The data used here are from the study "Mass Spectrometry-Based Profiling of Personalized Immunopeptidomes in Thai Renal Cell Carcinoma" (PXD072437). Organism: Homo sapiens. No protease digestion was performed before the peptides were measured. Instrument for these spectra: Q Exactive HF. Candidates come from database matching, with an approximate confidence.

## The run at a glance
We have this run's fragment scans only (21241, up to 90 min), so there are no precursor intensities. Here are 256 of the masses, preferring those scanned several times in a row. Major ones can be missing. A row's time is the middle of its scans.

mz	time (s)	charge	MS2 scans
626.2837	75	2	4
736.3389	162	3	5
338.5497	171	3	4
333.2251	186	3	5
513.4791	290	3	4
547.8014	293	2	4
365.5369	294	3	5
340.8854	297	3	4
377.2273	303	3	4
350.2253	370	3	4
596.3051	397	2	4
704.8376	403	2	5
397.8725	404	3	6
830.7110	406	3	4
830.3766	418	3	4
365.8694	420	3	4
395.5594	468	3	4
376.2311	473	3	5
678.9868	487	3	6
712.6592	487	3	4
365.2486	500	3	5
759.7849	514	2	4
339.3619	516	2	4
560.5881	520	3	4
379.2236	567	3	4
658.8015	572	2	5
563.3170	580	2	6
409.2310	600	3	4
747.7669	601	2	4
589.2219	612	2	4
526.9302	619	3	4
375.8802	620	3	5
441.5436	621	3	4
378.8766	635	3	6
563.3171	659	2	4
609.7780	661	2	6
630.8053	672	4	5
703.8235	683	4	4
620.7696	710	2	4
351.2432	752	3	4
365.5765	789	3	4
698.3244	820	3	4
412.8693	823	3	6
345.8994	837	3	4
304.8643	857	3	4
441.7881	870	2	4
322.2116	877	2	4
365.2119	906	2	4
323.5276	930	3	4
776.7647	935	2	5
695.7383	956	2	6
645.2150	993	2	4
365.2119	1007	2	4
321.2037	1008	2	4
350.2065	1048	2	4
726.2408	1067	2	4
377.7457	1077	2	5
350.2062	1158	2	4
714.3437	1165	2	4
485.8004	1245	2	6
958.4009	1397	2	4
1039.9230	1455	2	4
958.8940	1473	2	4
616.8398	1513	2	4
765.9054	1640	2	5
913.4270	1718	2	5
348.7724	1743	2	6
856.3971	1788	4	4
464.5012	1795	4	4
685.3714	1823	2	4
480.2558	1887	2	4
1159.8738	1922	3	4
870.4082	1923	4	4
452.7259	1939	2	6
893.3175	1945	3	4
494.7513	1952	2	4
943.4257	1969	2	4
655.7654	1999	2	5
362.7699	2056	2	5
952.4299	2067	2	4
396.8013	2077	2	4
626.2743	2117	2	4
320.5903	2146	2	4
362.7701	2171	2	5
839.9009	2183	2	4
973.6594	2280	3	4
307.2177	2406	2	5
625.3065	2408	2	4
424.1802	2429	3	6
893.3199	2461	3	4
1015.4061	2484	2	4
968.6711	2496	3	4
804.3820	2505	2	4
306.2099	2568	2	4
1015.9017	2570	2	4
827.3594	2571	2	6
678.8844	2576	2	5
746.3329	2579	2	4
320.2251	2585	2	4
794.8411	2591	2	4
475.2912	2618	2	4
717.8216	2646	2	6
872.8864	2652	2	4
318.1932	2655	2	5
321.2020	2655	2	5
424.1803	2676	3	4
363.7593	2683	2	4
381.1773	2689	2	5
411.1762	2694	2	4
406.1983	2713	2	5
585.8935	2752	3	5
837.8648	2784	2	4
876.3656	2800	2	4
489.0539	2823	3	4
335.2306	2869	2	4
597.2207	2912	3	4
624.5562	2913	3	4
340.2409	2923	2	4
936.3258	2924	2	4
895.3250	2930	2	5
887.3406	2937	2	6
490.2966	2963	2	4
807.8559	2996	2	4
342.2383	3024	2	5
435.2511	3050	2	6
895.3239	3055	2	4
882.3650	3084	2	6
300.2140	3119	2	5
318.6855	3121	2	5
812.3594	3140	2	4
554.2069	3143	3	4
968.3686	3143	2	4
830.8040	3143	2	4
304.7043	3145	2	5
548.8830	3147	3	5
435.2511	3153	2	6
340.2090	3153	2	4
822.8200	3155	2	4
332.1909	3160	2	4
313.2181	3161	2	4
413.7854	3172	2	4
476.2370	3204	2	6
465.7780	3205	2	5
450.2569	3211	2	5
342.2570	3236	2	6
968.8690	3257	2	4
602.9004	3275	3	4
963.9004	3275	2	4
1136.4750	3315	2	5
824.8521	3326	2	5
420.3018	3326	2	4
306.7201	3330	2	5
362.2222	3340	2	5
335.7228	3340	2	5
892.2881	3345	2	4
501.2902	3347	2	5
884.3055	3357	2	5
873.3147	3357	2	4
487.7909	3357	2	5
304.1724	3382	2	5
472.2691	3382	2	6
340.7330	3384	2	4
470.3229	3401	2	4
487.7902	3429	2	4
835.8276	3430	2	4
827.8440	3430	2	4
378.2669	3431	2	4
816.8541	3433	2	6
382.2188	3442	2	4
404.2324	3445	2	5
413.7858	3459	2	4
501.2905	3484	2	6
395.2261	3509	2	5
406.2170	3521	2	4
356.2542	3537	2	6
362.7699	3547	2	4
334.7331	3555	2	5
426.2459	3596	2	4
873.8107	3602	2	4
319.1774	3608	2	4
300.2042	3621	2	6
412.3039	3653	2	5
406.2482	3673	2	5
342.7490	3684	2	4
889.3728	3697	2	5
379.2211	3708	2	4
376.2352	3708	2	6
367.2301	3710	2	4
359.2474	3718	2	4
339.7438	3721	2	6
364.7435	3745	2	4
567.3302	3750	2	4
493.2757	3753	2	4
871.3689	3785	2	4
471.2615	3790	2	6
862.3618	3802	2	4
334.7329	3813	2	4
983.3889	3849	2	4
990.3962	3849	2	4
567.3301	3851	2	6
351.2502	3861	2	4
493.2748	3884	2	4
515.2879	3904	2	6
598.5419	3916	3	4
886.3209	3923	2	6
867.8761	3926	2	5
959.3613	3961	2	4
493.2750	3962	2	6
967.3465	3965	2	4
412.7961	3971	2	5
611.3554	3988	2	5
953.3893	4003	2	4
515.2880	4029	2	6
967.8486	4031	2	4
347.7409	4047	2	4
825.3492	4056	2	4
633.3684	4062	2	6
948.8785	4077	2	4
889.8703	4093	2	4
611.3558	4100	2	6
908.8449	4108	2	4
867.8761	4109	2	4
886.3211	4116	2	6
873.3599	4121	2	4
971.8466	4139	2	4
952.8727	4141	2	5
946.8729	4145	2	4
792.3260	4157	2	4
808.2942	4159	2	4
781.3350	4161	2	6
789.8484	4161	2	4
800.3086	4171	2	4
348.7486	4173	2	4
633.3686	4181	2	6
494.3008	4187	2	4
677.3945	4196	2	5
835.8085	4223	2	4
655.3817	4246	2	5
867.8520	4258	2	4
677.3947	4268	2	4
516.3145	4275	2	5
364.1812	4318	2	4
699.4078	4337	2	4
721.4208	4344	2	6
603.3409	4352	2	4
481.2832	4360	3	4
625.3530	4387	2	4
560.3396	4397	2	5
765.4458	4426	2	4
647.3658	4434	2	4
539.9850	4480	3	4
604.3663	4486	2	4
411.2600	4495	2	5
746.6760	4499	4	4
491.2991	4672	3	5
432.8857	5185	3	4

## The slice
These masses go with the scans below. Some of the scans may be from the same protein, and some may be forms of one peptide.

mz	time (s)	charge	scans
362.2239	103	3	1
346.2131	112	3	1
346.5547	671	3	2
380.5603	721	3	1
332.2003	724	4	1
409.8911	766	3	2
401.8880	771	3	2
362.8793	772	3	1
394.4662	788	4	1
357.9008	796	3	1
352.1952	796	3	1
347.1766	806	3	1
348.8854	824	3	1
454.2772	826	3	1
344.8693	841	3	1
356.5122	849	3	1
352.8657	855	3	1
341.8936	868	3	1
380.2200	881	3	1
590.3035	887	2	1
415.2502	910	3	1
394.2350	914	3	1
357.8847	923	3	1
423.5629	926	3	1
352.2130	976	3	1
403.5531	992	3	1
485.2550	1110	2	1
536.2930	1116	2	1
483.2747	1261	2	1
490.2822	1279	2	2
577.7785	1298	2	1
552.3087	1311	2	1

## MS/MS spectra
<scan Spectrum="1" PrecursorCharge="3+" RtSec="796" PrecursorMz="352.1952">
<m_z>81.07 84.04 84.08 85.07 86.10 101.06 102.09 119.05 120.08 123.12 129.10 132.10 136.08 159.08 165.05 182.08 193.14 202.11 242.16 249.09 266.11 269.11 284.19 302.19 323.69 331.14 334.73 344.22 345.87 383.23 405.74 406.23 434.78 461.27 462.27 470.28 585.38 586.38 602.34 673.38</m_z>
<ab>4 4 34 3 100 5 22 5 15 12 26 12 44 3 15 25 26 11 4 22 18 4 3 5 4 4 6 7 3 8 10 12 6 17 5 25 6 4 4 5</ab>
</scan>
Possible peptides: {"KRMSVLASY": "highly likely, 90%"}
Source protein: Endoplasmic reticulum transmembrane helix translocase (ATP13A1, Q9HD20)
Explained peaks: 84.08 (K-NH3 immonium), 86.10 (L/I immonium), 136.08 (Y immonium), 182.08 (y1), 269.11 (y2), 602.34 (b5)

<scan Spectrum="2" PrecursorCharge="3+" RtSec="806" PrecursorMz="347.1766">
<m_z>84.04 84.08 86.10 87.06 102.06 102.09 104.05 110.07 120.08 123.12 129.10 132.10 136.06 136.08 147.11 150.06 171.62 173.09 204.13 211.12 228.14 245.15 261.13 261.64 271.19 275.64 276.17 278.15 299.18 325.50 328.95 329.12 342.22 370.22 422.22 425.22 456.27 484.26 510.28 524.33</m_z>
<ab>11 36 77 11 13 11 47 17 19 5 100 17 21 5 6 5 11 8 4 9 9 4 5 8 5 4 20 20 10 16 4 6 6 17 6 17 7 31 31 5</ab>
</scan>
Possible peptides: {"ARAANMFKM": "almost certain, 99%"}
Source protein: Alpha-soluble NSF attachment protein (NAPA, P54920)
Explained peaks: 84.08 (K-NH3 immonium), 87.06 (N immonium), 104.05 (M immonium), 120.08 (F immonium), 150.06 (y1), 211.12 (b2-NH3), 228.14 (b2), 261.13 (y2-NH3), 271.19 (a3), 278.15 (y2), 299.18 (b3), 342.22 (a4), 370.22 (b4), 425.22 (y3), 456.27 (a5), 484.26 (b5)

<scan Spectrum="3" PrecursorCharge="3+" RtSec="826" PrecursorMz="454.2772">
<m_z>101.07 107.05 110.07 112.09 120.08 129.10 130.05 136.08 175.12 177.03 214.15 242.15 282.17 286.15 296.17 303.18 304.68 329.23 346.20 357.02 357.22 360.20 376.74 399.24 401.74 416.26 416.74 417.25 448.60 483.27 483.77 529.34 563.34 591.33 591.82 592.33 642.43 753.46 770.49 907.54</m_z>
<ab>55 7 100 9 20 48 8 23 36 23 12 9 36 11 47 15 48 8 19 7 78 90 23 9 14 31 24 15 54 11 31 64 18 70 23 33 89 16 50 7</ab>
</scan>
Possible peptides: {"RSLPHQLLLQR": "almost certain, 99%"}
Source protein: SH3 and multiple ankyrin repeat domains protein 3 (SHANK3, Q9BYB0)
Explained peaks: 101.07 (Q immonium), 110.07 (H immonium), 112.09 (R-NH3 immonium), 175.12 (y1), 214.15 (int. QL-CO), 242.15 (int. QL), 286.15 (y2-NH3), 296.17 (b5²⁺), 303.18 (y2), 329.23 (a3), 357.22 (b3), 360.20 (b6²⁺), 399.24 (y3-NH3), 416.26 (y3), 416.74 (b7²⁺), 448.60 (parent-NH3³⁺), 529.34 (y4), 563.34 (a5), 591.33 (b5), 642.43 (y5), 753.46 (y6-NH3), 770.49 (y6), 907.54 (y7)

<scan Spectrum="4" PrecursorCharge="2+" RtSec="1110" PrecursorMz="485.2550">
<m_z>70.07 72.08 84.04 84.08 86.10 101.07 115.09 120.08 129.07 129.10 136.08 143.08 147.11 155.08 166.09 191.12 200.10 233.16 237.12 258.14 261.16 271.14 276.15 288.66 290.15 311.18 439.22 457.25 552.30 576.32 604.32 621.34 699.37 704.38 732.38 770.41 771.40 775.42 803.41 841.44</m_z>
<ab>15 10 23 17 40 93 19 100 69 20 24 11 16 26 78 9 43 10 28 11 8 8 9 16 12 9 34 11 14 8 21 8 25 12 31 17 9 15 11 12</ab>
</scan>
Possible peptides: {"GAAAFIYEK": "almost certain, 99%"}
Source protein: Transmembrane protein 176A (TMEM176A, Q96HP8)
Explained peaks: 84.04 (E-H2O immonium), 84.08 (K-NH3 immonium), 86.10 (L/I immonium), 101.07 (a2), 115.09 (int. AA-CO), 120.08 (F immonium), 129.07 (b2), 129.10 (y1-H2O), 136.08 (Y immonium), 143.08 (int. AA), 147.11 (y1), 200.10 (b3), 233.16 (int. FI-CO), 258.14 (y2-H2O), 261.16 (int. FI), 271.14 (b4), 276.15 (y2), 290.15 (int. AAF), 439.22 (y3), 552.30 (y4), 699.37 (y5), 841.44 (y7)

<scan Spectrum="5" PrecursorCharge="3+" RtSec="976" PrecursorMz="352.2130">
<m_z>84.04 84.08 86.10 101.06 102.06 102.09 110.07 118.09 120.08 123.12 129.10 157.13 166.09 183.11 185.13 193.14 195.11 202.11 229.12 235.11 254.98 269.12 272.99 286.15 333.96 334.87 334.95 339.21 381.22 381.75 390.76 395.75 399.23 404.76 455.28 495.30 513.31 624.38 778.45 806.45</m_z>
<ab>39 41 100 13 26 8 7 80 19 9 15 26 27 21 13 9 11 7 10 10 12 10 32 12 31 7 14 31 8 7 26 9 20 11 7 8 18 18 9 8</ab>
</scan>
Possible peptides: {"ERIPKALEV": "almost certain, 99%"}
Source protein: Sterol regulatory element-binding protein 2 (SREBF2, Q12772)
Explained peaks: 84.04 (E-H2O immonium), 84.08 (K-NH3 immonium), 86.10 (L/I immonium), 102.06 (a1), 118.09 (y1), 157.13 (int. AL-CO), 185.13 (int. AL), 229.12 (y2-H2O), 269.12 (b2-NH3), 286.15 (b2), 339.21 (b6-H2O²⁺), 381.22 (b3-H2O), 395.75 (b7-H2O²⁺), 399.23 (b3), 404.76 (b7²⁺), 624.38 (b5)

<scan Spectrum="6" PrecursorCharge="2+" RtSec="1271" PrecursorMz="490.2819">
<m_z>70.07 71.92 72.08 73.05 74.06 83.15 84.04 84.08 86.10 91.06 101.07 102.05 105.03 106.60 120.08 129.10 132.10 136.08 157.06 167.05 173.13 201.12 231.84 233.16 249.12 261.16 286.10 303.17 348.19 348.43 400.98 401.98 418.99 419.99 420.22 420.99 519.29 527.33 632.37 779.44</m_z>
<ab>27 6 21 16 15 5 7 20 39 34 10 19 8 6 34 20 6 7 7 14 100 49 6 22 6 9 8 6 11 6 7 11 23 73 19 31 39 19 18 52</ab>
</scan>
Possible peptides: {"TVFIVSTGR": "almost certain, 99%"}
Source protein: von Willebrand factor A domain-containing protein 1 (VWA1, Q6PCB0)
Explained peaks: 72.08 (V immonium), 74.06 (a1), 86.10 (L/I immonium), 120.08 (F immonium), 173.13 (a2), 201.12 (b2), 233.16 (int. FI-CO), 261.16 (int. FI), 348.19 (b3), 420.22 (y4), 519.29 (y5), 632.37 (y6), 779.44 (y7)

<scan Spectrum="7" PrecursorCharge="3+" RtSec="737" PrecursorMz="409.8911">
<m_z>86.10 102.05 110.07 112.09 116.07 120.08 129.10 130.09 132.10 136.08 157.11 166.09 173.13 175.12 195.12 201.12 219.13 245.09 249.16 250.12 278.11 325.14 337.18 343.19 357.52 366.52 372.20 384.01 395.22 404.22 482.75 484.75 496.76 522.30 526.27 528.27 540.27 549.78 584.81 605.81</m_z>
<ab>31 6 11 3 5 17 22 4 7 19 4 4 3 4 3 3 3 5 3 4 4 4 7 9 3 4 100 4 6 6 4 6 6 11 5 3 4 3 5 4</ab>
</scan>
Possible peptides: {"RRYTEFRSL": "almost certain, 98%"}
Source protein: Sorting nexin-29 (SNX29, Q8TEQ0)
Explained peaks: 86.10 (L/I immonium), 102.05 (E immonium), 112.09 (R-NH3 immonium), 120.08 (F immonium), 132.10 (y1), 136.08 (Y immonium), 157.11 (b2²⁺), 201.12 (y2-H2O), 219.13 (y2), 404.22 (parent-NH3³⁺), 496.76 (b7-NH3²⁺), 522.30 (y4), 540.27 (b8-NH3²⁺)

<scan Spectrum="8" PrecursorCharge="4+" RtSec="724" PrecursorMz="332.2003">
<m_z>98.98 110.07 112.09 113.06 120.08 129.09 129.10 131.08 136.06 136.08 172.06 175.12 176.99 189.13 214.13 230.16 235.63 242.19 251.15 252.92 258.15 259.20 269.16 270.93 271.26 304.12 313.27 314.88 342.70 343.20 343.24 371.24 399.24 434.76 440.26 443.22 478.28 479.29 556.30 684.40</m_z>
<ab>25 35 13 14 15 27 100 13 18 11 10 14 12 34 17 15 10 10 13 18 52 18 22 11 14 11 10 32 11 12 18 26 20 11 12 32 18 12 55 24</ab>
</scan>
Possible peptides: {"RTLSALKIHMR": "almost certain, 99%"}
Source protein: Zinc finger protein 317 (ZNF317, Q96PQ6)
Explained peaks: 110.07 (H immonium), 112.09 (R-NH3 immonium), 175.12 (y1), 230.16 (a2), 242.19 (int. LK), 251.15 (int. IH), 258.15 (b2), 342.70 (y5²⁺), 343.24 (a3), 371.24 (b3), 399.24 (y6²⁺), 434.76 (y7²⁺), 440.26 (b4-H2O), 443.22 (y3), 478.28 (y8²⁺), 556.30 (y4), 684.40 (y5)

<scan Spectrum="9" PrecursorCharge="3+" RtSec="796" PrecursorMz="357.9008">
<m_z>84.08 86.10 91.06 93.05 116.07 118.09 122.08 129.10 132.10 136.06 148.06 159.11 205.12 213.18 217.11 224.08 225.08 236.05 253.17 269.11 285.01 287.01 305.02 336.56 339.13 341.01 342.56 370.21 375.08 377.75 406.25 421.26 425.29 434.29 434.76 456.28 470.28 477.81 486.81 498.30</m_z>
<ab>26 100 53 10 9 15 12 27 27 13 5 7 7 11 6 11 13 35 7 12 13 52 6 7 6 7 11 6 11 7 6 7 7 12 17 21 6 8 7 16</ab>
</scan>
Possible peptides: {"IRLDKKLSV": "almost certain, 98%"}
Source protein: Tetratricopeptide repeat protein 12 (TTC12, Q9H892)
Explained peaks: 84.08 (K-NH3 immonium), 86.10 (L/I immonium), 118.09 (y1), 205.12 (y2), 253.17 (b2-NH3), 377.75 (b6²⁺), 425.29 (b7-H2O²⁺), 434.29 (b7²⁺), 477.81 (b8²⁺), 498.30 (b4)

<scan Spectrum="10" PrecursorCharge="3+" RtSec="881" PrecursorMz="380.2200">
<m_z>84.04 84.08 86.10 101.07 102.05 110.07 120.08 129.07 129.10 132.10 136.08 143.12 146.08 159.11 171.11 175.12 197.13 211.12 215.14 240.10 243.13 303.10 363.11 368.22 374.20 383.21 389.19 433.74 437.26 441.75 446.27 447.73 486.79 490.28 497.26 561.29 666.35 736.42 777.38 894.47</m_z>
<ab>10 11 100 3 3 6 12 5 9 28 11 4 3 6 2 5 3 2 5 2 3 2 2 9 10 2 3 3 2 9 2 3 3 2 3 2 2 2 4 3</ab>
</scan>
Possible peptides: {"IEHSKAVEIL": "almost certain, 99%"}
Source protein: PDZ domain-containing protein 11 (PDZD11, Q5EBL8)
Explained peaks: 84.04 (E-H2O immonium), 84.08 (K-NH3 immonium), 86.10 (L/I immonium), 102.05 (E immonium), 110.07 (H immonium), 132.10 (y1), 143.12 (int. AV-CO), 171.11 (int. AV), 215.14 (a2), 243.13 (b2), 374.20 (b7-H2O²⁺), 383.21 (b7²⁺), 447.73 (b8²⁺), 666.35 (b6), 894.47 (b8)

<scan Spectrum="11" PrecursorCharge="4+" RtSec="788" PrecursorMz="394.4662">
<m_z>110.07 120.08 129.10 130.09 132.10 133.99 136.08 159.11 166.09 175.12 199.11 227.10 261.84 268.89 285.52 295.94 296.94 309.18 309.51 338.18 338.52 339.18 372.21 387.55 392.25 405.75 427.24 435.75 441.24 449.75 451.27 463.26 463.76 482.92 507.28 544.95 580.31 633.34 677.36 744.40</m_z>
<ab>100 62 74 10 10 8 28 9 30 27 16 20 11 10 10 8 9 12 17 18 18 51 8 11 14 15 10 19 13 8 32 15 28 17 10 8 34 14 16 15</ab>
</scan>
Possible peptides: {"KTRFLDHPEIYR": "almost certain, 99%"}
Source protein: Paired amphipathic helix protein Sin3b (SIN3B, O75182)
Explained peaks: 110.07 (H immonium), 120.08 (F immonium), 136.08 (Y immonium), 175.12 (y1), 199.11 (int. PE-CO), 227.10 (int. PE), 338.18 (y2), 339.18 (y5²⁺), 372.21 (b6-H2O²⁺), 441.24 (b7-NH3²⁺), 449.75 (b7²⁺), 451.27 (y3), 482.92 (y11³⁺), 580.31 (y4), 677.36 (y5), 744.40 (b6-NH3)

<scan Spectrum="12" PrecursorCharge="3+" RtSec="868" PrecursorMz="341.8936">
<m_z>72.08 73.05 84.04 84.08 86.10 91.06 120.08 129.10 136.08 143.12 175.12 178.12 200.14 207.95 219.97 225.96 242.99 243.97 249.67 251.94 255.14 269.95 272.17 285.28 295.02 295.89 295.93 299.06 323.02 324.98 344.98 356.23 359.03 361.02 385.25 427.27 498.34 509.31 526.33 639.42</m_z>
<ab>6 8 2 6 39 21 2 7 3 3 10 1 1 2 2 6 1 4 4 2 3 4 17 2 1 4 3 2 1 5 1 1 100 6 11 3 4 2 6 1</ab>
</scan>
Possible peptides: {"GLKQVIIPR": "almost certain, 99%"}
Source protein: Lon protease homolog 2, peroxisomal (LONP2, Q86WA8)
Explained peaks: 72.08 (V immonium), 84.04 (Q-NH3 immonium), 84.08 (K-NH3 immonium), 86.10 (L/I immonium), 143.12 (a2), 175.12 (y1), 249.67 (y4²⁺), 255.14 (y2-NH3), 272.17 (y2), 356.23 (int. KQV), 385.25 (y3), 427.27 (b4), 498.34 (y4), 509.31 (b5-NH3), 526.33 (b5), 639.42 (b6)

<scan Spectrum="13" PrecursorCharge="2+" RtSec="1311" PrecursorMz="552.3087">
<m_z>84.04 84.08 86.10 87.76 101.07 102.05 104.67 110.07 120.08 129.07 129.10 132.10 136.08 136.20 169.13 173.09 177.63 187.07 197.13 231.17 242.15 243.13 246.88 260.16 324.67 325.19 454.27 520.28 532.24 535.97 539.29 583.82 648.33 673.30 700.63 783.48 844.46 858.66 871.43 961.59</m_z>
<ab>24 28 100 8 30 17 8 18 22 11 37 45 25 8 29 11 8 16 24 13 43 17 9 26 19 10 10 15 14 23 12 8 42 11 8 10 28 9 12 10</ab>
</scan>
Possible peptides: {"KEYVQPVQL": "highly likely, 90%"}
Source protein: Son of sevenless homolog 2 (SOS2, Q07890)
Explained peaks: 84.04 (E-H2O immonium), 84.08 (K-NH3 immonium), 86.10 (L/I immonium), 101.07 (Q immonium), 102.05 (E immonium), 132.10 (y1), 136.08 (Y immonium), 242.15 (y2-H2O), 243.13 (y2-NH3), 260.16 (y2), 324.67 (b5²⁺), 325.19 (int. VQP), 520.28 (b4), 648.33 (b5), 844.46 (b7)

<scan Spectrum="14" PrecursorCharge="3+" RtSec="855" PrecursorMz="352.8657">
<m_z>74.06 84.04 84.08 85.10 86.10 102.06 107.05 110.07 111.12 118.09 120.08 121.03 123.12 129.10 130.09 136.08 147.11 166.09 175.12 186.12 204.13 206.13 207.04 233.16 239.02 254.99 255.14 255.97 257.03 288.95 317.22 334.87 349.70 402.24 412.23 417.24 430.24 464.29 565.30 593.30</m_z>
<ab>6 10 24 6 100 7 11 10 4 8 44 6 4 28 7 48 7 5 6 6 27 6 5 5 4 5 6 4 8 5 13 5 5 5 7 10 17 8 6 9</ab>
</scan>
Possible peptides: {"RVSSYFLGK": "almost certain, 99%"}
Source protein: Broad substrate specificity ATP-binding cassette transporter ABCG2 (ABCG2, Q9UNQ0)
Explained peaks: 74.06 (y1²⁺), 84.08 (K-NH3 immonium), 86.10 (L/I immonium), 120.08 (b2-NH3²⁺), 129.10 (y1-H2O), 130.09 (y1-NH3), 136.08 (Y immonium), 147.11 (y1), 186.12 (y2-H2O), 204.13 (y2), 317.22 (y3), 402.24 (a4), 412.23 (b4-H2O), 430.24 (b4), 464.29 (y4), 593.30 (b5)

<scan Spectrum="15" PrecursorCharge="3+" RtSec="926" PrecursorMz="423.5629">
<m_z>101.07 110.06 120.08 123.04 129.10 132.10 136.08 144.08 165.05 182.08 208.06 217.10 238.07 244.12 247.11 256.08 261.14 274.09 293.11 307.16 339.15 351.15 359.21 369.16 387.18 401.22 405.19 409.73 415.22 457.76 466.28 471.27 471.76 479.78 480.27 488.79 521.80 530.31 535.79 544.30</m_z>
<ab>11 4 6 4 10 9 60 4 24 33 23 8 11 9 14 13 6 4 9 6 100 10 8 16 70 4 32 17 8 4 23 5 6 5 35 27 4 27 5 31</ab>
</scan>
Possible peptides: {"QRYIRELQY": "more likely than not, 75%"}
Source protein: Tubulinyl-Tyr carboxypeptidase 1 (VASH1, Q7L8A9), if the peptide is right
Explained peaks: 101.07 (a1), 136.08 (Y immonium), 182.08 (y1), 293.11 (y2-NH3), 359.21 (b5²⁺), 415.22 (b6-NH3²⁺), 471.27 (b7-H2O²⁺), 471.76 (b7-NH3²⁺), 480.27 (b7²⁺), 535.79 (b8-NH3²⁺), 544.30 (b8²⁺)

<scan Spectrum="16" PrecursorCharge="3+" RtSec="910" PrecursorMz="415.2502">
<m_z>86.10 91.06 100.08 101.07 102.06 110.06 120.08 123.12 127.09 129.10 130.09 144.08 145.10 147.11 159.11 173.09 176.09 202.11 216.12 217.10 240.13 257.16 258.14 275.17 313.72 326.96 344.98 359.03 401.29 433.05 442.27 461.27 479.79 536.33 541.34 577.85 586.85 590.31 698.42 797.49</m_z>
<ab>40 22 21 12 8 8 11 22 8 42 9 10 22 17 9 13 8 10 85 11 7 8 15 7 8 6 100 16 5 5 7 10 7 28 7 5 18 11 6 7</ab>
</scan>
Possible peptides: {"ATIRVLESVQK": "almost certain, 99%"}
Source protein: Paired amphipathic helix protein Sin3b (SIN3B, O75182)
Explained peaks: 86.10 (L/I immonium), 101.07 (Q immonium), 102.06 (E immonium), 129.10 (y1-H2O), 130.09 (y1-NH3), 145.10 (a2), 147.11 (y1), 173.09 (b2), 257.16 (y2-H2O), 258.14 (y2-NH3), 275.17 (y2), 442.27 (b4), 461.27 (y4), 479.79 (y8²⁺), 536.33 (y9²⁺), 541.34 (b5), 577.85 (y10-H2O²⁺), 586.85 (y10²⁺), 590.31 (y5)

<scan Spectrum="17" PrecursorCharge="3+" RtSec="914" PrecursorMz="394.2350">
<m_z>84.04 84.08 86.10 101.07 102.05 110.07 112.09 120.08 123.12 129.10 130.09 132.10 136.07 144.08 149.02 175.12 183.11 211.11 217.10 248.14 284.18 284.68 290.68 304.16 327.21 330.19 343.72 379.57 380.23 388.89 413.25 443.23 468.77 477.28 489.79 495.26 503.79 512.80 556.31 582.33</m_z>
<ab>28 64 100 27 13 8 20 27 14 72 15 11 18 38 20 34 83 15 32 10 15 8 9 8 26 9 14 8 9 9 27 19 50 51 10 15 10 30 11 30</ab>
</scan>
Possible peptides: {"[-17.0265]-QVQRILRER": "almost certain, 98%"}
Source protein: Origin recognition complex subunit 4 (ORC4, O43929)
Explained peaks: 84.04 (a1), 86.10 (L/I immonium), 101.07 (Q immonium), 102.05 (E immonium), 112.09 (R-NH3 immonium), 175.12 (y1), 183.11 (a2), 211.11 (b2), 248.14 (b4²⁺), 304.16 (y2), 343.72 (y5²⁺), 413.25 (y6-NH3²⁺), 443.23 (y3-NH3), 477.28 (y7-NH3²⁺), 495.26 (b4), 503.79 (b8²⁺), 556.31 (y4-NH3)

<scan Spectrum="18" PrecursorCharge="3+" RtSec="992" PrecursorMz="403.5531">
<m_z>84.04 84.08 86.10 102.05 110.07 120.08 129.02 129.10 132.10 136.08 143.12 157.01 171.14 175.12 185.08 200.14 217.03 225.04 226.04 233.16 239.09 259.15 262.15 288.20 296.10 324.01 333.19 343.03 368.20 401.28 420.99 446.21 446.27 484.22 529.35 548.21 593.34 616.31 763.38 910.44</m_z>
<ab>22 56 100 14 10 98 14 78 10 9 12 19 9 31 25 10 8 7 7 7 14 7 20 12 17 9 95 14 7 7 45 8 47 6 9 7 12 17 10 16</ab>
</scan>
Possible peptides: {"VAKGMEFLASR": "almost certain, 99%"}
Source protein: Vascular endothelial growth factor receptor 2 (KDR, P35968)
Explained peaks: 84.04 (E-H2O immonium), 84.08 (K-NH3 immonium), 86.10 (L/I immonium), 102.05 (E immonium), 120.08 (F immonium), 143.12 (a2), 175.12 (y1), 200.14 (int. AK), 262.15 (y2), 333.19 (y3), 446.27 (y4), 593.34 (y5), 616.31 (b6), 763.38 (b7), 910.44 (y8)

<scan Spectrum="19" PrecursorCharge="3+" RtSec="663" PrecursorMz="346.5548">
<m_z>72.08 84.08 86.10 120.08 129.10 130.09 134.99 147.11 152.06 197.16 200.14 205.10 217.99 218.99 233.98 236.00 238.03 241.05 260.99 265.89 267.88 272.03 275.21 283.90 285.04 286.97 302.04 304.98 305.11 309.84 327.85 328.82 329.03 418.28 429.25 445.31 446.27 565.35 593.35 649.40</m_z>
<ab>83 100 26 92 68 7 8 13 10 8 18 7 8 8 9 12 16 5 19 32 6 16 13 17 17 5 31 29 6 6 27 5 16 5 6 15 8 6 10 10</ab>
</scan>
Possible peptides: {"KIFGFVAKK": "almost certain, 99%"}
Source protein: Tensin-2 (TNS2, Q63HR2)
Explained peaks: 72.08 (V immonium), 84.08 (K-NH3 immonium), 86.10 (L/I immonium), 120.08 (F immonium), 129.10 (y1-H2O), 130.09 (y1-NH3), 147.11 (y1), 275.21 (y2), 418.28 (a4), 429.25 (b4-NH3), 445.31 (y4), 446.27 (b4), 565.35 (a5), 593.35 (b5), 649.40 (y6)

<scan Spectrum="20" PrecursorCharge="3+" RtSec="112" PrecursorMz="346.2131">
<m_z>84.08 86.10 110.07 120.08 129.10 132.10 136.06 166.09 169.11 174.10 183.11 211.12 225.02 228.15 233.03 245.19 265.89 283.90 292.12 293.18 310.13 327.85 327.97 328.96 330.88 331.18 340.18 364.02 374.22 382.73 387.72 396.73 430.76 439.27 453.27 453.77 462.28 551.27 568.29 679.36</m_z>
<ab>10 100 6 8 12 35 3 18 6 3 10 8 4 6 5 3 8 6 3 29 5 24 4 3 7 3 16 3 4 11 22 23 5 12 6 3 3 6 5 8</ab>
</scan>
Possible peptides: {"ARHGEKLLL": "almost certain, 99%"}
Source protein: Tripartite motif-containing protein 5 (TRIM5, Q9C035)
Explained peaks: 84.08 (K-NH3 immonium), 86.10 (L/I immonium), 110.07 (H immonium), 132.10 (y1), 174.10 (b3-H2O²⁺), 183.11 (b3²⁺), 211.12 (b2-NH3), 228.15 (b2), 245.19 (y2), 331.18 (b6-H2O²⁺), 340.18 (b6²⁺), 387.72 (b7-H2O²⁺), 396.73 (b7²⁺), 453.27 (b8²⁺), 551.27 (b5), 679.36 (b6)

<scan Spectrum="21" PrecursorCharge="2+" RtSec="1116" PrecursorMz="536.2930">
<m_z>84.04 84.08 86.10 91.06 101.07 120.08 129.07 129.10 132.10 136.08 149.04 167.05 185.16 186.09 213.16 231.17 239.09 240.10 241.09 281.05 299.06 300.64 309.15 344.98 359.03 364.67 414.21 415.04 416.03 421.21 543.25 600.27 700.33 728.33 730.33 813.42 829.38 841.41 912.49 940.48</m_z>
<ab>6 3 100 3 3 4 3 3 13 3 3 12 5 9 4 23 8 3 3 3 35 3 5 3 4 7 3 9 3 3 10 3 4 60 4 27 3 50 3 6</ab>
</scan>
Possible peptides: {"REGAEGQIVL": "almost certain, 99%"}
Source protein: Cadherin-16 (CDH16, O75309)
Explained peaks: 84.04 (E-H2O immonium), 86.10 (L/I immonium), 101.07 (Q immonium), 129.07 (int. GA), 132.10 (y1), 186.09 (int. GQ), 213.16 (y2-H2O), 231.17 (y2), 300.64 (b6²⁺), 364.67 (b7²⁺), 414.21 (b4), 421.21 (b8²⁺), 543.25 (b5), 600.27 (b6), 728.33 (b7), 813.42 (a8), 841.41 (b8), 912.49 (a9), 940.48 (b9)

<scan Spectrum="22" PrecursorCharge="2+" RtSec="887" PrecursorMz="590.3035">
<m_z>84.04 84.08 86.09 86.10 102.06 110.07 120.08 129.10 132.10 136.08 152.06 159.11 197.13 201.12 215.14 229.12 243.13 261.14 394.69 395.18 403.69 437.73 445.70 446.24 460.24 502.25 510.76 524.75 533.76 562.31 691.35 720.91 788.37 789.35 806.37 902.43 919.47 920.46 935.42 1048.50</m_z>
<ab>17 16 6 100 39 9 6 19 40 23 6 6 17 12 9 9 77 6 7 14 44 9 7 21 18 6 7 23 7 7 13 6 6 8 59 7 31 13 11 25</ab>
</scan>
Possible peptides: {"KRYNEDLEL": "almost certain, 99%"}
Source protein: Proteasome subunit alpha type-2 (PSMA2, P25787)
Explained peaks: 84.04 (E-H2O immonium), 84.08 (K-NH3 immonium), 86.10 (L/I immonium), 102.06 (E immonium), 132.10 (y1), 136.08 (Y immonium), 201.12 (int. DL-CO), 229.12 (int. DL), 243.13 (y2-H2O), 261.14 (y2), 394.69 (b6-H2O²⁺), 395.18 (b6-NH3²⁺), 403.69 (b6²⁺), 460.24 (b7²⁺), 524.75 (b8²⁺), 562.31 (b4), 691.35 (b5), 788.37 (b6-H2O), 789.35 (b6-NH3), 806.37 (b6), 902.43 (b7-NH3), 919.47 (b7), 1048.50 (b8)

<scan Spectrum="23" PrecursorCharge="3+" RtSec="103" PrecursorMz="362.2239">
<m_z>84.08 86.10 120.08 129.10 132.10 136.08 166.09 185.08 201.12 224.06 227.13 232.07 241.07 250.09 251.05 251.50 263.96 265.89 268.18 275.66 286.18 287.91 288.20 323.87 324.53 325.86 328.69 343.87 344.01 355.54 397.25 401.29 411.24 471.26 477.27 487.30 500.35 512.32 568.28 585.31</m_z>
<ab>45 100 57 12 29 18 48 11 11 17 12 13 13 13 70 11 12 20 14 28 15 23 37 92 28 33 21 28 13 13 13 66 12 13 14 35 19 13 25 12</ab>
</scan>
Possible peptides: {"ARKDNVIRL": "almost certain, 99%"}
Source protein: Spectrin beta chain, non-erythrocytic 1 (SPTBN1, Q01082)
Explained peaks: 84.08 (K-NH3 immonium), 86.10 (L/I immonium), 132.10 (y1), 227.13 (b4-H2O²⁺), 288.20 (y2), 401.29 (y3), 471.26 (b4), 500.35 (y4), 568.28 (b5-NH3), 585.31 (b5)

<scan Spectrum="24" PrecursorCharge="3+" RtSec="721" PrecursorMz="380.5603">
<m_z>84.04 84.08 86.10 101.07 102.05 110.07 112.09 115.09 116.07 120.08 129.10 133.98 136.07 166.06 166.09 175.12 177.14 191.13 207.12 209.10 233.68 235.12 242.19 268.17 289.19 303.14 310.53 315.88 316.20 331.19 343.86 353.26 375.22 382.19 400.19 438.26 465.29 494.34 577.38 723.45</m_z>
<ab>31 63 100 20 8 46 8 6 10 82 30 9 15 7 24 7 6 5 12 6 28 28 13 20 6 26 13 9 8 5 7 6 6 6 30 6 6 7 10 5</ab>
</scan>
Possible peptides: {"KRILTQPHF": "highly likely, 90%"}
Source protein: Peripheral plasma membrane protein CASK (CASK, O14936)
Explained peaks: 84.04 (Q-NH3 immonium), 84.08 (K-NH3 immonium), 86.10 (L/I immonium), 101.07 (Q immonium), 110.07 (H immonium), 112.09 (R-NH3 immonium), 120.08 (F immonium), 166.09 (y1), 191.13 (b3-NH3²⁺), 207.12 (int. PH-CO), 235.12 (int. PH), 268.17 (b2-NH3), 303.14 (y2), 382.19 (y3-H2O), 400.19 (y3), 494.34 (b4-NH3), 723.45 (b6-NH3)

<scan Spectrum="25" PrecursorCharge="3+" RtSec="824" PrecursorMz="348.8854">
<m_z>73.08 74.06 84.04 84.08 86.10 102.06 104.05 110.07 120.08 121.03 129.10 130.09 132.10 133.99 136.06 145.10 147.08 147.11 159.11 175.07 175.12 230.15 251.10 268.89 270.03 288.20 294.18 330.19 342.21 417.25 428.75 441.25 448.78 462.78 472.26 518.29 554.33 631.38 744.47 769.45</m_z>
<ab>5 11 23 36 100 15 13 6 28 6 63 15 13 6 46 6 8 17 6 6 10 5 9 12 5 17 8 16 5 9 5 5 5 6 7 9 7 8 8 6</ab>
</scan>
Possible peptides: {"ATKILTELR": "almost certain, 99%"}
Source protein: MAP7 domain-containing protein 3 (MAP7D3, Q8IWC1)
Explained peaks: 74.06 (T immonium), 84.04 (E-H2O immonium), 84.08 (K-NH3 immonium), 86.10 (L/I immonium), 102.06 (E immonium), 145.10 (a2), 175.12 (y1), 288.20 (y2), 417.25 (y3), 518.29 (y4), 631.38 (y5), 744.47 (y6)

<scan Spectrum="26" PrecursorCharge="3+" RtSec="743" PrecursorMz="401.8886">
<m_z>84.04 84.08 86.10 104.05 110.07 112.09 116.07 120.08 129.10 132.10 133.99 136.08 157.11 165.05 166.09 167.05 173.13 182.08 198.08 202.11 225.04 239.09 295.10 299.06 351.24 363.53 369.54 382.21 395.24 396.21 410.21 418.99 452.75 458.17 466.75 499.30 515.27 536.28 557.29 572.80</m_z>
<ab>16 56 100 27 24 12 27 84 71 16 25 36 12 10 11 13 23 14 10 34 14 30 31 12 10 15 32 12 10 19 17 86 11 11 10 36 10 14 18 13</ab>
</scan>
Possible peptides: {"RRNFMNIRP": "almost certain, 99%"}
Source protein: 2'-5'-oligoadenylate synthase 3 (OAS3, Q9Y6K5)
Explained peaks: 86.10 (L/I immonium), 104.05 (M immonium), 112.09 (R-NH3 immonium), 116.07 (y1), 120.08 (F immonium), 157.11 (b2²⁺), 396.21 (parent-NH3³⁺), 466.75 (b7²⁺), 499.30 (y4), 515.27 (int. MNIR), 536.28 (b8-NH3²⁺), 557.29 (b4-NH3)

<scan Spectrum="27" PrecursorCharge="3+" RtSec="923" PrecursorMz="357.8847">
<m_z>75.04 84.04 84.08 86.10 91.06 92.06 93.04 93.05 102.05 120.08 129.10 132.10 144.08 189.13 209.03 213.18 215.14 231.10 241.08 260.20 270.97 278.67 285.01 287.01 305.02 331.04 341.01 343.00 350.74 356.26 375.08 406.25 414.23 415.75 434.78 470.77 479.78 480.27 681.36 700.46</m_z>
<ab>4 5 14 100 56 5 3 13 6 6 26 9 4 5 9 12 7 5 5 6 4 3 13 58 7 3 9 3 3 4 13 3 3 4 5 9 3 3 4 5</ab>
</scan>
Possible peptides: {"IEEGGVKVKL": "highly likely, 90%"}
Source protein: Septin-1 (SEPTIN1, Q8WYJ6)
Explained peaks: 84.04 (E-H2O immonium), 84.08 (K-NH3 immonium), 86.10 (L/I immonium), 102.05 (E immonium), 132.10 (y1), 215.14 (a2), 260.20 (y2), 350.74 (y7²⁺), 356.26 (int. KVK), 406.25 (y8-H2O²⁺), 470.77 (b9²⁺), 479.78 (y9²⁺), 700.46 (y7)

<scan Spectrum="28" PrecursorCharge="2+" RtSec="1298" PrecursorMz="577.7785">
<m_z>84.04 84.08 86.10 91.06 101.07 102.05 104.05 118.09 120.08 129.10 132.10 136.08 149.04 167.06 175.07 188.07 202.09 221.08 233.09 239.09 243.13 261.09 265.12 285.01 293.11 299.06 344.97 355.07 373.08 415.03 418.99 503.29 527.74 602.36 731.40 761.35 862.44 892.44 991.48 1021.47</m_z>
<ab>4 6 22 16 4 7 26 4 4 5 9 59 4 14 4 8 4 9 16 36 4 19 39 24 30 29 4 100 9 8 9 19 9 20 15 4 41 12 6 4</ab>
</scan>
Possible peptides: {"YEMEVSQRL": "almost certain, 99%"}
Source protein: Lon protease homolog 2, peroxisomal (LONP2, Q86WA8)
Explained peaks: 84.04 (E-H2O immonium), 86.10 (L/I immonium), 101.07 (Q immonium), 102.05 (E immonium), 104.05 (M immonium), 132.10 (y1), 136.08 (Y immonium), 233.09 (int. EM-CO), 261.09 (int. EM), 265.12 (a2), 293.11 (b2), 503.29 (y4), 602.36 (y5), 731.40 (y6), 862.44 (y7), 991.48 (y8)

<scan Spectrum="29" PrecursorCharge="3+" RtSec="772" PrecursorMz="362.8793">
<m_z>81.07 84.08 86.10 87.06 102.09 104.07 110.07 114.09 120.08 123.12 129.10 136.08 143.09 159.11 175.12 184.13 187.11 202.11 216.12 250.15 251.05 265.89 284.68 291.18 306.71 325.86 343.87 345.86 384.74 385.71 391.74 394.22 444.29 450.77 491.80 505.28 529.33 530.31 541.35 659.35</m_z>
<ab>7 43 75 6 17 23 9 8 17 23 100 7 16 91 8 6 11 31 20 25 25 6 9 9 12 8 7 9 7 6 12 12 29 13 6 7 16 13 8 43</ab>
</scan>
Possible peptides: {"SVLKELQNR": "almost certain, 99%"}
Source protein: Nucleolar pre-ribosomal-associated protein 1 (URB1, O60287)
Explained peaks: 84.08 (K-NH3 immonium), 86.10 (L/I immonium), 87.06 (N immonium), 159.11 (a2), 175.12 (y1), 187.11 (b2), 385.71 (y6-NH3²⁺), 394.22 (y6²⁺), 450.77 (y7²⁺), 530.31 (y4), 659.35 (y5)

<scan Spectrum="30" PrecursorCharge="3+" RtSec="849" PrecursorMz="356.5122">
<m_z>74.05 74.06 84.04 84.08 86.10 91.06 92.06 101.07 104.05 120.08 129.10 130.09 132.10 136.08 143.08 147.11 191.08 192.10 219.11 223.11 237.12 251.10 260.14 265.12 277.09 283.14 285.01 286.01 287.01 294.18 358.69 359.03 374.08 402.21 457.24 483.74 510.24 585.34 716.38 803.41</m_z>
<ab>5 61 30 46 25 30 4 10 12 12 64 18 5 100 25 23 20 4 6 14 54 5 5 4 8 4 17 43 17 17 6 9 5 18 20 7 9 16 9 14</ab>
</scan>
Possible peptides: {"TYSMKYFK": "almost certain, 99%"}
Source protein: Versican core protein (VCAN, P13611)
Explained peaks: 74.06 (y1²⁺), 84.08 (K-NH3 immonium), 104.05 (M immonium), 120.08 (F immonium), 129.10 (y1-H2O), 130.09 (y1-NH3), 136.08 (Y immonium), 147.11 (y1), 223.11 (int. YS-CO), 237.12 (a2), 251.10 (int. YS), 260.14 (int. MK), 265.12 (b2), 294.18 (y2), 358.69 (y5²⁺), 402.21 (y6²⁺), 457.24 (y3), 483.74 (y7²⁺), 510.24 (int. YSMK), 585.34 (y4), 716.38 (y5), 803.41 (y6)

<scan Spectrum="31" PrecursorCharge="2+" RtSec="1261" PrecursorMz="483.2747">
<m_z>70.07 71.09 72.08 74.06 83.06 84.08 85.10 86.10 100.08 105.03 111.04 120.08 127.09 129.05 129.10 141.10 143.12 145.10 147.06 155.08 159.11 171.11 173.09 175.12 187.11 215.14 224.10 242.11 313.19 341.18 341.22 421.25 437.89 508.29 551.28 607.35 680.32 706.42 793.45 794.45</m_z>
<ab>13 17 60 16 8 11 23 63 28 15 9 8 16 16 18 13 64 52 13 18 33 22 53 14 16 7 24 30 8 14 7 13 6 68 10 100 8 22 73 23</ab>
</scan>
Possible peptides: {"ATSVVSFVR": "almost certain, 99%"}
Source protein: Required for drug-induced death protein 1 (C1orf115, Q9H7X2)
Explained peaks: 72.08 (V immonium), 74.06 (T immonium), 120.08 (F immonium), 145.10 (a2), 155.08 (b2-H2O), 159.11 (int. SV-CO), 173.09 (b2), 175.12 (y1), 187.11 (int. SV), 242.11 (b3-H2O), 341.18 (b4-H2O), 421.25 (y3), 508.29 (y4), 607.35 (y5), 706.42 (y6), 793.45 (y7)

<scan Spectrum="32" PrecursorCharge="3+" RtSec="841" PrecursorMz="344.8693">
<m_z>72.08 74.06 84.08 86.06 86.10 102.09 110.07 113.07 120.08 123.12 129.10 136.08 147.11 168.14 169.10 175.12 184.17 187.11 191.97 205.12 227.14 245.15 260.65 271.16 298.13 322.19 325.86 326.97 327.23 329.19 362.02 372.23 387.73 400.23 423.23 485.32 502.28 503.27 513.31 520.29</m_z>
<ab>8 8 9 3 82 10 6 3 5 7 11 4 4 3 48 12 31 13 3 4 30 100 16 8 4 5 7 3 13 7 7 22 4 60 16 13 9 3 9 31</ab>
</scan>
Possible peptides: {"RTAALPTFR": "almost certain, 99%"}
Source protein: Cell cycle control protein 50A (TMEM30A, Q9NV96) (or a close relative)
Explained peaks: 74.06 (T immonium), 86.10 (L/I immonium), 120.08 (F immonium), 175.12 (y1), 260.65 (y4²⁺), 322.19 (y2), 329.19 (b3), 372.23 (a4), 400.23 (b4), 423.23 (y3), 485.32 (a5), 502.28 (y4-H2O), 513.31 (b5), 520.29 (y4)

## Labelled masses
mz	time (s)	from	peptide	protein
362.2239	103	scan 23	ARKDNVIRL	SPTBN1
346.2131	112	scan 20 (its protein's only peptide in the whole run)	ARHGEKLLL	TRIM5 (rests on one peptide)
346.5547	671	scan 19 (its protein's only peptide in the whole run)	KIFGFVAKK	TNS2 (rests on one peptide)
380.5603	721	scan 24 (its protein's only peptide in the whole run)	KRILTQPHF	CASK (rests on one peptide)
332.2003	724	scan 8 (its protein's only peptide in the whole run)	RTLSALKIHMR	ZNF317 (rests on one peptide)
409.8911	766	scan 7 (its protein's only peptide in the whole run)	RRYTEFRSL	SNX29 (rests on one peptide)
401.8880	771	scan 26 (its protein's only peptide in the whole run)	RRNFMNIRP	OAS3 (rests on one peptide)
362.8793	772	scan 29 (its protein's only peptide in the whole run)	SVLKELQNR	URB1 (rests on one peptide)
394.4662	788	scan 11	KTRFLDHPEIYR	SIN3B
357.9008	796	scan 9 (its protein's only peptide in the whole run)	IRLDKKLSV	TTC12 (rests on one peptide)
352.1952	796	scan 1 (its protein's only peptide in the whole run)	KRMSVLASY	ATP13A1 (rests on one peptide)
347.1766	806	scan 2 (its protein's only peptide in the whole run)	ARAANMFKM	NAPA (rests on one peptide)
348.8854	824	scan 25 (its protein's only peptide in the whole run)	ATKILTELR	MAP7D3 (rests on one peptide)
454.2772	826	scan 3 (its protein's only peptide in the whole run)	RSLPHQLLLQR	SHANK3 (rests on one peptide)
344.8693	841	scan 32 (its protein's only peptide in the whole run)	RTAALPTFR	TMEM30A (or a close relative) (rests on one peptide)
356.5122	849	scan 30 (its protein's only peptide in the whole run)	TYSMKYFK	VCAN (rests on one peptide)
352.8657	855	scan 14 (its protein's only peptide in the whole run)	RVSSYFLGK	ABCG2 (rests on one peptide)
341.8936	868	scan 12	GLKQVIIPR	LONP2
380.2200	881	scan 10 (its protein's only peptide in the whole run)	IEHSKAVEIL	PDZD11 (rests on one peptide)
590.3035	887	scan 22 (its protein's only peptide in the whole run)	KRYNEDLEL	PSMA2 (rests on one peptide)
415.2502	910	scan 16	ATIRVLESVQK	SIN3B
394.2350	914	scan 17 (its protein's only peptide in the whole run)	[-17.0265]-QVQRILRER	ORC4 (rests on one peptide)
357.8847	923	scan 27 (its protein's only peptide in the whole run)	IEEGGVKVKL	SEPTIN1 (rests on one peptide)
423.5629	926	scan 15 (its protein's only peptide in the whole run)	QRYIRELQY (uncertain)	VASH1, if the peptide is right (rests on one peptide)
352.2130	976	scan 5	ERIPKALEV	SREBF2
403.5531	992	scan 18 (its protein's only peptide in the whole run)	VAKGMEFLASR	KDR (rests on one peptide)
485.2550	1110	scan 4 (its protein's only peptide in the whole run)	GAAAFIYEK	TMEM176A (rests on one peptide)
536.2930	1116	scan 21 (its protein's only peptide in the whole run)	REGAEGQIVL	CDH16 (rests on one peptide)
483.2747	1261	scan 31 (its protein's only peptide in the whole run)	ATSVVSFVR	C1orf115 (rests on one peptide)
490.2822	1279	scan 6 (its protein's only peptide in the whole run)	TVFIVSTGR	VWA1 (rests on one peptide)
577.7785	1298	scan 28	YEMEVSQRL	LONP2
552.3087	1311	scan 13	KEYVQPVQL	SOS2

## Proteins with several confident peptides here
- Scans 11 and 16: 2 peptides of Paired amphipathic helix protein Sin3b (SIN3B, O75182). These scans cover residues 173-184 and 503-513 of its 1162 residues.
- Scans 12 and 28: 2 peptides of Lon protease homolog 2, peroxisomal (LONP2, Q86WA8). These scans cover residues 643-651 and 794-802 of its 852 residues.